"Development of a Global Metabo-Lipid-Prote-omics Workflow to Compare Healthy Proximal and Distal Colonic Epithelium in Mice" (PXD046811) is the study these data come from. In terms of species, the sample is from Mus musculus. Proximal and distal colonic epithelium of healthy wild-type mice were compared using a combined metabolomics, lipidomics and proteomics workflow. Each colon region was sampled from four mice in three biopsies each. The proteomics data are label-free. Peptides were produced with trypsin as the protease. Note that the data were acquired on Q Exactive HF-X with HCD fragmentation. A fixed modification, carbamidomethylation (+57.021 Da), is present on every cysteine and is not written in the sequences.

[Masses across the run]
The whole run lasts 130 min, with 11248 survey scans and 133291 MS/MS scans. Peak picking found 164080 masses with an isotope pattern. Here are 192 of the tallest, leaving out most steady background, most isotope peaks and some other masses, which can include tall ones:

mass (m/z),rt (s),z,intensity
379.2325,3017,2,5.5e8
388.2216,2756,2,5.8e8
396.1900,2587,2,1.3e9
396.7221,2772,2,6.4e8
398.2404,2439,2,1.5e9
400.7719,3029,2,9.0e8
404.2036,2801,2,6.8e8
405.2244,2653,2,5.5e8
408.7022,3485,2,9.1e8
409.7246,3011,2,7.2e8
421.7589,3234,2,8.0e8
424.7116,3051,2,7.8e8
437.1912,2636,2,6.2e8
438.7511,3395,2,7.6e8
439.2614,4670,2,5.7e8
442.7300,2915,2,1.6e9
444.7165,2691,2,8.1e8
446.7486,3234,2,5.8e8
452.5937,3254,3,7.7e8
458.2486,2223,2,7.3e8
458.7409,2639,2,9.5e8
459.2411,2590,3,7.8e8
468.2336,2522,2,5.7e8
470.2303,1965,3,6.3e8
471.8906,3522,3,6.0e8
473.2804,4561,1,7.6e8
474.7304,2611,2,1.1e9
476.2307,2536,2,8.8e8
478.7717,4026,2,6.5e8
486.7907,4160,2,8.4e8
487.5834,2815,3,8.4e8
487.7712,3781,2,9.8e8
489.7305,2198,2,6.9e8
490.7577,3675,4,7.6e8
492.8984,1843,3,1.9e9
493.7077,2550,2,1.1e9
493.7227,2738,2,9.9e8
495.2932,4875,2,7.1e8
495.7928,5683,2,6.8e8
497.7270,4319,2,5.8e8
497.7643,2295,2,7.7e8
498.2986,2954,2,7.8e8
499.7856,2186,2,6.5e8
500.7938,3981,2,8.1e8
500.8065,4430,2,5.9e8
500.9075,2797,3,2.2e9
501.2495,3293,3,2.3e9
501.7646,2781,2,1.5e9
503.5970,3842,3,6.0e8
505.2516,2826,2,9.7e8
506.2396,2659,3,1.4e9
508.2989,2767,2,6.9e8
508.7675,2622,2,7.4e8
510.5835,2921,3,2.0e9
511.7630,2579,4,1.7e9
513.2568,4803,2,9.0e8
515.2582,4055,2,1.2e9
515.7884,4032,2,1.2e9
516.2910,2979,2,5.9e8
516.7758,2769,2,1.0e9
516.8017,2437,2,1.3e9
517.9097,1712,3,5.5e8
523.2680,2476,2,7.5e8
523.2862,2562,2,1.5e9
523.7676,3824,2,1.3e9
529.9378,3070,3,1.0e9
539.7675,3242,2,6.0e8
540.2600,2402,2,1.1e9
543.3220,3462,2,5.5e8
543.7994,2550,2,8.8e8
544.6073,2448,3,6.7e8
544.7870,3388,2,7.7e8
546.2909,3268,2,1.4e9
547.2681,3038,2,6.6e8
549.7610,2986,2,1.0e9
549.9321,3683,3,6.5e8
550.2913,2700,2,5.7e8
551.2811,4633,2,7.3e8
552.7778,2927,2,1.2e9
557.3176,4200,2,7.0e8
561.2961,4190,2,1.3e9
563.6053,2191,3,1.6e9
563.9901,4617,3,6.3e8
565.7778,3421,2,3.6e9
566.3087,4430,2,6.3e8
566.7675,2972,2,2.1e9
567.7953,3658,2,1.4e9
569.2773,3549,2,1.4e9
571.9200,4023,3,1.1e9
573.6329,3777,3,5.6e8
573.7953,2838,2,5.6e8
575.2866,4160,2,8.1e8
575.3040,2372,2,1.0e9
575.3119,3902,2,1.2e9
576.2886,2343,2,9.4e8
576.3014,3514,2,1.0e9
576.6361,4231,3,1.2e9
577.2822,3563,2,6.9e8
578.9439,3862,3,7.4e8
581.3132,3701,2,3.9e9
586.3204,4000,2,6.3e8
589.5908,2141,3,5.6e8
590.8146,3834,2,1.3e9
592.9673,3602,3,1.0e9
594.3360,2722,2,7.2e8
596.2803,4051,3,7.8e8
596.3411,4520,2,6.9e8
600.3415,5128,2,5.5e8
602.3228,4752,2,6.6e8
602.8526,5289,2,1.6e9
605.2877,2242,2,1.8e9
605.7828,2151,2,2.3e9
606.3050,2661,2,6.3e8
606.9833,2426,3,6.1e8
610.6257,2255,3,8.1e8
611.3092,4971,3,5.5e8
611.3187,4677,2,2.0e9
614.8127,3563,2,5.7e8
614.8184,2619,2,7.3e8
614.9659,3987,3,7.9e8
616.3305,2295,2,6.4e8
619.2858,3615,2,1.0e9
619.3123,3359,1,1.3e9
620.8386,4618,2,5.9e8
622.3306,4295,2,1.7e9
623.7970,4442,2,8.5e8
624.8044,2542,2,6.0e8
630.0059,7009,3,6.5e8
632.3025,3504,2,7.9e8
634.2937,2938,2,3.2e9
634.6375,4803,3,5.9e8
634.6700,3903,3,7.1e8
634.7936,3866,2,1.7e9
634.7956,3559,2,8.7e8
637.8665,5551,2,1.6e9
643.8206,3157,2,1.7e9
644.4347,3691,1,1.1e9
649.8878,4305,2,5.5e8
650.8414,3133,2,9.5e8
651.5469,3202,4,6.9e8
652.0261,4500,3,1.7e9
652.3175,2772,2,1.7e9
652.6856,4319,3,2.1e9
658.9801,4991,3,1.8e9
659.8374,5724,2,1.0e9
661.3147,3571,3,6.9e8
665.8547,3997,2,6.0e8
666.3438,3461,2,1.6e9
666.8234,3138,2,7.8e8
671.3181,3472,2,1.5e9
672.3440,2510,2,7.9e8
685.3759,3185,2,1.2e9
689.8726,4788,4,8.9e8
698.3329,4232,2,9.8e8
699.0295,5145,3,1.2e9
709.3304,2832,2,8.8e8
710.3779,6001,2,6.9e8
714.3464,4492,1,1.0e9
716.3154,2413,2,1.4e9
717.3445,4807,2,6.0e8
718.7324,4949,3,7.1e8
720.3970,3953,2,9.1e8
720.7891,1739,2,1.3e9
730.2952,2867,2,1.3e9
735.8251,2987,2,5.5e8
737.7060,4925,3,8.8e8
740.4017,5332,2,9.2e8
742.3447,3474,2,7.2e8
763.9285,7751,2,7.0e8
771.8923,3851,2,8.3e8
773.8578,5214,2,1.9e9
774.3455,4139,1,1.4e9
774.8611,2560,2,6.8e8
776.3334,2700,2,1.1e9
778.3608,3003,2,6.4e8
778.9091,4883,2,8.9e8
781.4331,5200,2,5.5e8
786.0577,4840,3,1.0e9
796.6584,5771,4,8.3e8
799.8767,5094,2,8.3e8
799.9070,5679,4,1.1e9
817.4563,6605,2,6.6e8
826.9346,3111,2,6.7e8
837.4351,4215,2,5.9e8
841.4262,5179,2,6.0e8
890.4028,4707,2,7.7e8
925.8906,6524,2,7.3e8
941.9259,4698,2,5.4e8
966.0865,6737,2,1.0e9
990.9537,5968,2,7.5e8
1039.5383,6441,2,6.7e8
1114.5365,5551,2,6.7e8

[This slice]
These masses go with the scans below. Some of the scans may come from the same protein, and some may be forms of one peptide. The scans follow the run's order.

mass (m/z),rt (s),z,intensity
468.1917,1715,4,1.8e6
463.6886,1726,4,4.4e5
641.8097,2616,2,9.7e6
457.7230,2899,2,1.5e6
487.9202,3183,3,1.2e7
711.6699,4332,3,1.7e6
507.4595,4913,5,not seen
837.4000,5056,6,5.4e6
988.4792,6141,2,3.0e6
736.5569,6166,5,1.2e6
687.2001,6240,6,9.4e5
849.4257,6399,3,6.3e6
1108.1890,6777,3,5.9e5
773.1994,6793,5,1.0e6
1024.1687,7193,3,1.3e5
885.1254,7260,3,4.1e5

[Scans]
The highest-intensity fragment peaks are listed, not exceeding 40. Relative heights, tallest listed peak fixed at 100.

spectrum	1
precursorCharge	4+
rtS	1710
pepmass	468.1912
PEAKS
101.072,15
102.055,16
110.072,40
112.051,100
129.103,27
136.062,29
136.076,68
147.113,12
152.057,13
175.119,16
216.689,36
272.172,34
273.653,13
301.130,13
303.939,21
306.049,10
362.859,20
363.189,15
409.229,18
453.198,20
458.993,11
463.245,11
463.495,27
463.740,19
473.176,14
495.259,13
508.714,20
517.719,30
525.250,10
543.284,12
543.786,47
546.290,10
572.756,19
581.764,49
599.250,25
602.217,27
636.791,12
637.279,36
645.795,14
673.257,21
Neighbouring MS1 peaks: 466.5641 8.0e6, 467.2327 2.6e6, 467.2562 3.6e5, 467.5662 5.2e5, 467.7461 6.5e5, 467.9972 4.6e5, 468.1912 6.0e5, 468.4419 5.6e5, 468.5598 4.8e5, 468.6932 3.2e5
Marked peaks:
136.08: immonium Y
110.07: immonium H
272.17: y2
517.72: y8²⁺
602.22: b5
599.25: y9²⁺
673.26: b6
508.71: y8-H2O²⁺
453.20: y7²⁺
409.23: y3
175.12: y1
102.06: immonium E
473.18: b4
301.13: b2
546.29: y4
Matches:
- HYN(deam)GEAYEDDEHHPR: 0.95
Protein: DnaJ homolog subfamily A member 1 (Dnaja1, P63037)

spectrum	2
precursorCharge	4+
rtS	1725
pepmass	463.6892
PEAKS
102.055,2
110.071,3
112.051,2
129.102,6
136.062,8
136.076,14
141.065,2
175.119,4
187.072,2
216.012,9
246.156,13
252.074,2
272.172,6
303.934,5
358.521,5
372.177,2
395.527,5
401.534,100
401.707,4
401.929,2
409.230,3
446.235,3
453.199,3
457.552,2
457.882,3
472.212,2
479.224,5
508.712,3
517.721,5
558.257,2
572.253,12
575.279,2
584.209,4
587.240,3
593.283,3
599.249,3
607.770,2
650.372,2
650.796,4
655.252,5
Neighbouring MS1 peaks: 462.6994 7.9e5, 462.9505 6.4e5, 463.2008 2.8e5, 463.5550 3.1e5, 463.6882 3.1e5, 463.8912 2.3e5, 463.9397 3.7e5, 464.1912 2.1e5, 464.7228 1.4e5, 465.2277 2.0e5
Relative to scan 1, the neutral mass is about 18.01 Da lighter. Recurring here: that scan's y1, y2, y3, y7²⁺, y8²⁺ and y9²⁺. Moved by the same mass: scan 1's b5 to 584.21, b6 to 655.25.
Marked peaks:
136.08: immonium Y
272.17: y2
655.25: b6
517.72: y8²⁺
175.12: y1
584.21: b5
508.71: y8-H2O²⁺
599.25: y9²⁺
110.07: immonium H
453.20: y7²⁺
409.23: y3
102.06: immonium E
Matches:
- HYN(-nh3)GEAYEDDEHHPR: 0.70
Protein: DnaJ homolog subfamily A member 1 (Dnaja1, P63037), if the peptide is right

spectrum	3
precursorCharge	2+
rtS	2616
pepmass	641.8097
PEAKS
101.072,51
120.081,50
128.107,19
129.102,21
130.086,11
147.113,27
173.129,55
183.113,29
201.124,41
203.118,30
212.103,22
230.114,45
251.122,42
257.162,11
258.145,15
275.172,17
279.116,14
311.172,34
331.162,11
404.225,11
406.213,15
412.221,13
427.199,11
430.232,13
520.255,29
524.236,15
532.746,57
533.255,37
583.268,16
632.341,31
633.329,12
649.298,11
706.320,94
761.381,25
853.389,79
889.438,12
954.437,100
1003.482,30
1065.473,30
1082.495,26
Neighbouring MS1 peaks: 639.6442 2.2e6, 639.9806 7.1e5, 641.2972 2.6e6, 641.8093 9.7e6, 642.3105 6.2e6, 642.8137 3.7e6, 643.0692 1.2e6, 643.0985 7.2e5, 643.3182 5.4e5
Marked peaks:
954.44: y8
706.32: y6
853.39: y7
532.75: y9-H2O²⁺
173.13: a2
101.07: immonium Q
120.08: immonium F
230.11: int. TQ
201.12: b2
311.17: b3-H2O
1065.47: y9-NH3
520.26: y4
183.11: b2-H2O
147.11: y1
1082.50: y9
212.10: int. TQ-H2O
129.10: y1-H2O
275.17: y2
583.27: y10-H2O²⁺
406.21: y3
258.15: y2-NH3
430.23: b4
412.22: b4-H2O
649.30: y5
427.20: y7²⁺
130.09: y1-NH3
331.16: int. TQT
257.16: y2-H2O
Matches:
- VTQTFGENMQK: 0.99
Protein: Apolipoprotein A-IV (Apoa4, P06728)

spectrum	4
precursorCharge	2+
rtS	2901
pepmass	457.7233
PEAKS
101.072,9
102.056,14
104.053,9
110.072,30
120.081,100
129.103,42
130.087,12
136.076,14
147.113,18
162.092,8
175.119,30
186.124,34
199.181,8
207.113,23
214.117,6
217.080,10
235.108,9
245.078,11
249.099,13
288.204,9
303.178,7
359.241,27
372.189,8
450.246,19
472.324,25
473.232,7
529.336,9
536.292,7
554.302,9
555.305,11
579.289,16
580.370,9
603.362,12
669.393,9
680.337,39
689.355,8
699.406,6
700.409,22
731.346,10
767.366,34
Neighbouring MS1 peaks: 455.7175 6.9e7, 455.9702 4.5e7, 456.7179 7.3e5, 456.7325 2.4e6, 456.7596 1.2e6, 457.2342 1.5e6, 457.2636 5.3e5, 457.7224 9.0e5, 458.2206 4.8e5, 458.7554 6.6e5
Marked peaks:
120.08: immonium F
680.34: y5
767.37: y6
175.12: y1
207.11: a2
450.25: y3
579.29: y4
102.06: immonium E
235.11: b2
101.07: immonium Q
303.18: y2
Matches:
- FSTEFQR: 0.99
Protein: Macrophage-expressed gene 1 protein (Mpeg1, A1L314)

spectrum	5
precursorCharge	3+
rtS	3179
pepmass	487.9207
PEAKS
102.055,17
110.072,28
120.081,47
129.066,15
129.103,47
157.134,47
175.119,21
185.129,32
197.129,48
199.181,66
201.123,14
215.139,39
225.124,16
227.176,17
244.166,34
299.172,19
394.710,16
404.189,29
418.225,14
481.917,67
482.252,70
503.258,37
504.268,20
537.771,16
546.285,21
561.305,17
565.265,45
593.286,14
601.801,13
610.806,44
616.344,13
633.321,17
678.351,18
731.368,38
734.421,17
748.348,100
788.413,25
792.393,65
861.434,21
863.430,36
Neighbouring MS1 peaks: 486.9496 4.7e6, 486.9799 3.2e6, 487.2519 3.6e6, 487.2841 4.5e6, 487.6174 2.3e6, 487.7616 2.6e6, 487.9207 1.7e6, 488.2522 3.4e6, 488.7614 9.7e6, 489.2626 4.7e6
Marked peaks:
482.25: y7²⁺
481.92: p-H2O³⁺
120.08: immonium F
610.81: y9²⁺
546.29: y8²⁺
175.12: y1
102.06: immonium E
225.12: b2-NH3
537.77: y8-NH3²⁺
418.23: y6²⁺
601.80: y9-H2O²⁺
Matches:
- QLEQQVEEFRR: 0.99
Protein: Apolipoprotein A-IV (Apoa4, P06728)
Probably co-isolated: LANITAMDK [z=2] - b2 185.13, b3 299.17, y5 565.27, y6 678.35, y7 792.39, y8 863.43

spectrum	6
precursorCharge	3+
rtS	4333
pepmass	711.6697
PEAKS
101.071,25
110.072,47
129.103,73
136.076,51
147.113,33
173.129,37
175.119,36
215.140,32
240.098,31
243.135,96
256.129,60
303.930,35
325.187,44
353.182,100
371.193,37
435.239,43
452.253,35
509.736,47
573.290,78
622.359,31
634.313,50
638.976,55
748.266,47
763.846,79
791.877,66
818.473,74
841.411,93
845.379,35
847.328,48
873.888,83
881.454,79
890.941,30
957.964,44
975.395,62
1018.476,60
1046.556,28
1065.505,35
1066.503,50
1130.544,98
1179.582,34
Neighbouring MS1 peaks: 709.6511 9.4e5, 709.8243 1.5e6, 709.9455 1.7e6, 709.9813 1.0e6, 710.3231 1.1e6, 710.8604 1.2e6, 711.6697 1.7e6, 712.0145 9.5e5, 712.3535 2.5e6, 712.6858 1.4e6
Marked peaks:
873.89: y15²⁺
763.85: y13²⁺
881.45: y7
256.13: b3-H2O
136.08: immonium Y
110.07: immonium H
435.24: y3
175.12: y1
845.38: y14²⁺
Matches:
- VSSLGYGSGFCHPSYVPYR: 0.90
Protein: Keratin-associated protein (Krtap13-1, Q8K198) (or a close relative), a common contaminant

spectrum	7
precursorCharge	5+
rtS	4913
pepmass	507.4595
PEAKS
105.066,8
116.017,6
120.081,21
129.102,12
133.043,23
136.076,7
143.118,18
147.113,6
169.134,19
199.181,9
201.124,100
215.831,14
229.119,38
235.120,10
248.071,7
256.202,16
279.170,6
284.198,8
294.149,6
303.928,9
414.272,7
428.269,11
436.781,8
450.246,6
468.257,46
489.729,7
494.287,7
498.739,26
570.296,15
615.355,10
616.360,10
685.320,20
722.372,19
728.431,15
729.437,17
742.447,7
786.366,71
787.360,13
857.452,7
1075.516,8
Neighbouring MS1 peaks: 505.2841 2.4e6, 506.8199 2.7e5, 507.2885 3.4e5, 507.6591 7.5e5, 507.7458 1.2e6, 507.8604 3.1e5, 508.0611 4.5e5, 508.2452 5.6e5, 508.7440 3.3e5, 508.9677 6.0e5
Marked peaks:
468.26: y4
133.04: immonium C(cam)
120.08: immonium F
129.10: b2²⁺
428.27: b8²⁺
1075.52: y9
742.45: b7
857.45: y7
450.25: y4-H2O
147.11: y1
Matches:
- KKLDSLGLCPVSCSMEFIPHSK: 0.90
Protein: Translational activator of cytochrome c oxidase 1 (Taco1, Q8K0Z7)

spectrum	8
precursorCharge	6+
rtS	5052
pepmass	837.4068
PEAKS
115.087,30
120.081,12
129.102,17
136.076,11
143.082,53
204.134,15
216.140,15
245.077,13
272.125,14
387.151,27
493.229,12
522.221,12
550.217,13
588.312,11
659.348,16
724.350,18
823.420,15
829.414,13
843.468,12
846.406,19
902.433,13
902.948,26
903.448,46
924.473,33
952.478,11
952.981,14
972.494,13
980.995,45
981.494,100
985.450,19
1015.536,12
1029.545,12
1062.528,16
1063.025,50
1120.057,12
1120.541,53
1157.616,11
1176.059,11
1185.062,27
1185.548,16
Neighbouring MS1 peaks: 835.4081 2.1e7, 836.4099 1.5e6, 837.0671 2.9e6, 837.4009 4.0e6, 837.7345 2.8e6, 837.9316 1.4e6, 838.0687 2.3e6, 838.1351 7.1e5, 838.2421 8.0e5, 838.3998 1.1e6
Marked peaks: -
Matches: no confident match
Part of the spectrum fits: AAEDYGVIKTDM(ox)FQTVDLYEGK [z=3] - b2 143.08, y2 204.13, b3 272.13, b4 387.15, b5 550.22, y6 724.35, y7 823.42, y8 924.47

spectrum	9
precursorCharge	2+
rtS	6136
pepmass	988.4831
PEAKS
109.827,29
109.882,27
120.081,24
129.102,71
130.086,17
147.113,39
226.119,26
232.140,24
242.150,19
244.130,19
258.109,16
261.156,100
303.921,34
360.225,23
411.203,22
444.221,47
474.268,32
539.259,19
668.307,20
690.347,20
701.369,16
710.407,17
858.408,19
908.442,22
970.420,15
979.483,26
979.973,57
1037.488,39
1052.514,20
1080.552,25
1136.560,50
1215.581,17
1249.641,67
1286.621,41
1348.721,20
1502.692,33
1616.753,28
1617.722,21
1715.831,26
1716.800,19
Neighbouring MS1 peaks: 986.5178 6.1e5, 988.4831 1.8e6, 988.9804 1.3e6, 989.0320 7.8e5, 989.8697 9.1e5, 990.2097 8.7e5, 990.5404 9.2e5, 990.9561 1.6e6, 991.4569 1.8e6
Marked peaks:
261.16: y2
129.10: y1-H2O
979.97: p-NH3²⁺
1286.62: b10
147.11: y1
1502.69: b12
474.27: y4
1616.75: b13
1715.83: b14
979.48: p-H2O²⁺
1080.55: y9
360.23: y3
411.20: b3
668.31: b5
690.35: y6
1052.51: b8
242.15: int. LQ
539.26: b4
858.41: b14²⁺
244.13: y2-NH3
130.09: y1-NH3
1215.58: b9
258.11: int. QE
Matches:
- (pyro)-QWLQEIDRYASENVNK: 0.99
Protein: Ras-related protein Rab-1A (Rab1a, P62821) (or a close relative)

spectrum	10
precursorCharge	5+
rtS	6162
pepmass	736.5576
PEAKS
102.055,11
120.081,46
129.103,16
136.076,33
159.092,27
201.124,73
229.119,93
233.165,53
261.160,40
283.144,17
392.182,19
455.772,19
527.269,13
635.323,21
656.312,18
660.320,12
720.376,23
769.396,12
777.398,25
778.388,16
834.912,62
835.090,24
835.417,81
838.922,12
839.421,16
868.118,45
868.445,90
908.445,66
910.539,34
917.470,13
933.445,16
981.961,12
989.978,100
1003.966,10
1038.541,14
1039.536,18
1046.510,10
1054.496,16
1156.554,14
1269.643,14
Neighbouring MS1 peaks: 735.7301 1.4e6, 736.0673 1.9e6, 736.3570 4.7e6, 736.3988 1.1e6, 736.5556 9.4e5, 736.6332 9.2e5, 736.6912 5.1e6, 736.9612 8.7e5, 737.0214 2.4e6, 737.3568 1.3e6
Marked peaks:
136.08: immonium Y
159.09: immonium W
933.45: y7
102.06: immonium E
1046.51: y8
1003.97: b17²⁺
Matches:
- LYEAHGSHVDCWLHTSLPVQEATLCDLLEQR picked at isotope +1: 0.40
Protein: Alpha-mannosidase 2C1 (Man2c1, Q91W89), if the peptide is right

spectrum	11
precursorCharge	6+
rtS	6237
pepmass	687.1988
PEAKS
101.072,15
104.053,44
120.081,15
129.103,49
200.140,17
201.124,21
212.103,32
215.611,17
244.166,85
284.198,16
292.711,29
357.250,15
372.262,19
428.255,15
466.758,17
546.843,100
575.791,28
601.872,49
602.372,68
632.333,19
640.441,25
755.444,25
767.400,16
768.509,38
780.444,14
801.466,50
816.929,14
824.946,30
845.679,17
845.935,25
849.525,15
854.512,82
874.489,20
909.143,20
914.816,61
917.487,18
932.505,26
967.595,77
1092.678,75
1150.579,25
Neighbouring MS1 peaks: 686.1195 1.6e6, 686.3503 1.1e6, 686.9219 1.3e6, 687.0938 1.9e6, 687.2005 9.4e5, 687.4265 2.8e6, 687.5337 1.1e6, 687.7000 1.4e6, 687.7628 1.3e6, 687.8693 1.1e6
Marked peaks:
244.17: y2
914.82: b25³⁺
801.47: y7
129.10: b2²⁺
104.05: immonium M
824.95: b14²⁺
575.79: y10²⁺
932.51: y8
1150.58: y10
874.49: b15²⁺
372.26: y3
632.33: y11²⁺
466.76: y8²⁺
767.40: y21³⁺
101.07: immonium Q
428.26: b7²⁺
Matches:
- KKEIIQDVTLHDLDVANARPQGGQDILSMMGQLMKPK: 0.90
Protein: RuvB-like 1 (Ruvbl1, P60122)

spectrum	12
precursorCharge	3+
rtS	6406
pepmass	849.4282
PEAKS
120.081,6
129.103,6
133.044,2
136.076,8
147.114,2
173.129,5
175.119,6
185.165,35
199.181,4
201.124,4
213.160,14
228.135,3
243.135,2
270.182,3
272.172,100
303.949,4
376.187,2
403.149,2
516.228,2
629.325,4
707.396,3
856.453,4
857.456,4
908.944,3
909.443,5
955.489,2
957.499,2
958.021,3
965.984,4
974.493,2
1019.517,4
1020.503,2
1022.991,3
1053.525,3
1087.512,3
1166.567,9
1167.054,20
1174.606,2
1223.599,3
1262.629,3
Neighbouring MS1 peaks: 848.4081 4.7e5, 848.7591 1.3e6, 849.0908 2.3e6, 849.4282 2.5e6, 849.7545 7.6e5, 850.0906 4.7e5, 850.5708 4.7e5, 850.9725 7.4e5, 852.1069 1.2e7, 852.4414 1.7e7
Marked peaks: -
Matches: unknown

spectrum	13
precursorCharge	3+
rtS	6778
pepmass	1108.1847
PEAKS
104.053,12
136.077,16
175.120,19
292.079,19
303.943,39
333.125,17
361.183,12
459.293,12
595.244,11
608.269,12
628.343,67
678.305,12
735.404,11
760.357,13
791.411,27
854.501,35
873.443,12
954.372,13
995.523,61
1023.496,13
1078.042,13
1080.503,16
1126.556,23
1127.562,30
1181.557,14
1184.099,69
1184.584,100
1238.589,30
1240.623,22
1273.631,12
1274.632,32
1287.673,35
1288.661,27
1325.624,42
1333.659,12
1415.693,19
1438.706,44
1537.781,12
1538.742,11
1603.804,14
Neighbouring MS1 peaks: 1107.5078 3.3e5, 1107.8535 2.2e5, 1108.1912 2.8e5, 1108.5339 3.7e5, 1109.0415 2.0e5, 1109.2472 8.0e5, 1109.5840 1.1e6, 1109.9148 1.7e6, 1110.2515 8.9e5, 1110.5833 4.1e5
Marked peaks:
1184.10: y21²⁺
1287.67: y11
1126.56: y20-H2O²⁺
1240.62: y22²⁺
292.08: b2
175.12: y1
136.08: immonium Y
1078.04: y19²⁺
954.37: b7
104.05: immonium M
1333.66: y23²⁺
Matches:
- MCSEFWLPDTFGYSAQLPQIMQGCGIKR picked at isotope +2: 0.90
Protein: Alpha-mannosidase 2C1 (Man2c1, Q91W89)

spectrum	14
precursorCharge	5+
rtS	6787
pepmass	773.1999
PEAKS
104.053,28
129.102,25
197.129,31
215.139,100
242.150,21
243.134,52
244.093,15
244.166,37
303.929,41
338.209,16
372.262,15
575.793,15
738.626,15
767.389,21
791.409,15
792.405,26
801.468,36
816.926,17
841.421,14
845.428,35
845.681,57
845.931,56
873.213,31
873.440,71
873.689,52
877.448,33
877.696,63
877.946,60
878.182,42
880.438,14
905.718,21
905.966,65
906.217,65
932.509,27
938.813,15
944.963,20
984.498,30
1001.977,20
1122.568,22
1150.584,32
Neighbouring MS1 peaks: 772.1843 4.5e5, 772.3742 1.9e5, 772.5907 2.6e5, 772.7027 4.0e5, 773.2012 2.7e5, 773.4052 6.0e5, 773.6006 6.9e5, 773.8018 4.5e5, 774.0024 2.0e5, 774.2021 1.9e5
Against scan 11, the neutral mass is about 256.19 Da lighter. Recurring here: that scan's y2, y3, y7, y8, y10, y10²⁺ and y21³⁺.
Marked peaks:
215.14: a2
243.13: b2
244.17: y2
801.47: y7
1150.58: y10
104.05: immonium M
932.51: y8
129.10: y1-H2O
767.39: y21³⁺
338.21: b3-H2O
575.79: y10²⁺
372.26: y3
Matches:
- EIIQDVTLHDLDVANARPQGGQDILSMMGQLMKPK: 0.60
Protein: RuvB-like 1 (Ruvbl1, P60122), if the peptide is right

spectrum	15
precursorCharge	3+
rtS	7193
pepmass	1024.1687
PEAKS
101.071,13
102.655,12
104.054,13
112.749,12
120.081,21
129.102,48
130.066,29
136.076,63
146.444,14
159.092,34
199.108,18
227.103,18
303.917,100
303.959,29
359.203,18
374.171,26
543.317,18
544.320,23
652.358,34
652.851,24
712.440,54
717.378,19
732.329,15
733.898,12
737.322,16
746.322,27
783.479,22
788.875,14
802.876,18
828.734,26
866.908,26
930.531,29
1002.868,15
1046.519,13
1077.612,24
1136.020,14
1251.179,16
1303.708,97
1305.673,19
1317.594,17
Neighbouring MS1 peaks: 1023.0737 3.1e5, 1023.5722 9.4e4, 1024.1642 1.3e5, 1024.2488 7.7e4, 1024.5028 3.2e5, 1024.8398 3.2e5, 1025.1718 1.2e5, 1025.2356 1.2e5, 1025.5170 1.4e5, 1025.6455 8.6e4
Marked peaks:
1303.71: y11
136.08: immonium Y
712.44: y6
129.10: y1-H2O
652.36: y11²⁺
159.09: immonium W
930.53: y8
746.32: b12²⁺
374.17: int. PEF
1077.61: y9
783.48: y7
120.08: immonium F
199.11: int. PE-CO
227.10: int. PE
802.88: b13²⁺
737.32: b12-H2O²⁺
1136.02: b18-NH3²⁺
101.07: immonium Q
104.05: immonium M
733.90: y12²⁺
Matches:
- YPVKPEEMDWSELYPEFFAPLIQNK: 0.90
Protein: tRNA (guanine-N(7)-)-methyltransferase (Mettl1, Q9Z120)

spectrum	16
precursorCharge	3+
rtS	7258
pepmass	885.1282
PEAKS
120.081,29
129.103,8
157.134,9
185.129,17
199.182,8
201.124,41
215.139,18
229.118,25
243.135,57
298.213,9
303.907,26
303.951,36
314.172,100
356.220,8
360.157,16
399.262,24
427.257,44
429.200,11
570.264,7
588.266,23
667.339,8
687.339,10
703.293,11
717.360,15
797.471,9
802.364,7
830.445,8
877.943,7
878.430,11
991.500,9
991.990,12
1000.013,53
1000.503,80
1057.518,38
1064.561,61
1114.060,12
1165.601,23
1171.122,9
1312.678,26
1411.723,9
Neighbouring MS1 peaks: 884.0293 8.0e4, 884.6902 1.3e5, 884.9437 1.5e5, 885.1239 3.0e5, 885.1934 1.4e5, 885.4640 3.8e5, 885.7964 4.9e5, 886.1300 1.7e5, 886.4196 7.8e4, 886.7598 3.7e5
Marked peaks:
314.17: b3
1064.56: y9
243.14: b2
1000.01: y17²⁺
427.26: b4
201.12: int. ID-CO
1057.52: y18²⁺
120.08: immonium F
1312.68: y11
229.12: int. ID
399.26: a4
1165.60: y10
588.27: int. PFDLD
215.14: a2
185.13: int. AL
360.16: int. DPF
717.36: y6
1114.06: y19²⁺
298.21: int. ALI
1411.72: y12
157.13: int. AL-CO
991.50: y17-NH3²⁺
830.45: y7
877.94: y15²⁺
Matches:
- LEALIDPFDLDVFTPHLNSNLNR: 0.99
Protein: Conserved oligomeric Golgi complex subunit 1 (Cog1, Q9Z160)

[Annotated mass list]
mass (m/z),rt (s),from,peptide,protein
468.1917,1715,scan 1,HYN(deam)GEAYEDDEHHPR,Dnaja1
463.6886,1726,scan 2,HYN(-nh3)GEAYEDDEHHPR (uncertain),"Dnaja1, if the peptide is right"
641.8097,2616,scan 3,VTQTFGENMQK,Apoa4
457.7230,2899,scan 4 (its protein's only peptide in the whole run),FSTEFQR,Mpeg1 (rests on one peptide)
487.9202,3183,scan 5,QLEQQVEEFRR,Apoa4
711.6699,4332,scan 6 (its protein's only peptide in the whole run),VSSLGYGSGFCHPSYVPYR,"Krtap13-1 (or a close relative), a contaminant (rests on one peptide)"
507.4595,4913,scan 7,KKLDSLGLCPVSCSMEFIPHSK,Taco1
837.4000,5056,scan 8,unlabelled,-
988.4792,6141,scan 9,(pyro)-QWLQEIDRYASENVNK,Rab1a (or a close relative)
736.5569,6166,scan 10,LYEAHGSHVDCWLHTSLPVQEATLCDLLEQR picked at isotope +1 (only a guess),"Man2c1, if the peptide is right"
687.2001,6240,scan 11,KKEIIQDVTLHDLDVANARPQGGQDILSMMGQLMKPK,Ruvbl1
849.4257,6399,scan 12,unlabelled,-
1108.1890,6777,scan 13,MCSEFWLPDTFGYSAQLPQIMQGCGIKR picked at isotope +2,Man2c1
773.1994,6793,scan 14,EIIQDVTLHDLDVANARPQGGQDILSMMGQLMKPK (uncertain),"Ruvbl1, if the peptide is right"
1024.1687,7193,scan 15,YPVKPEEMDWSELYPEFFAPLIQNK,Mettl1
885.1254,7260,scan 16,LEALIDPFDLDVFTPHLNSNLNR,Cog1

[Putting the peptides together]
- Scans 3 and 5: 2 peptides of Apolipoprotein A-IV (Apoa4, P06728). These scans cover residues 120-130 and 295-305 of its 395 residues.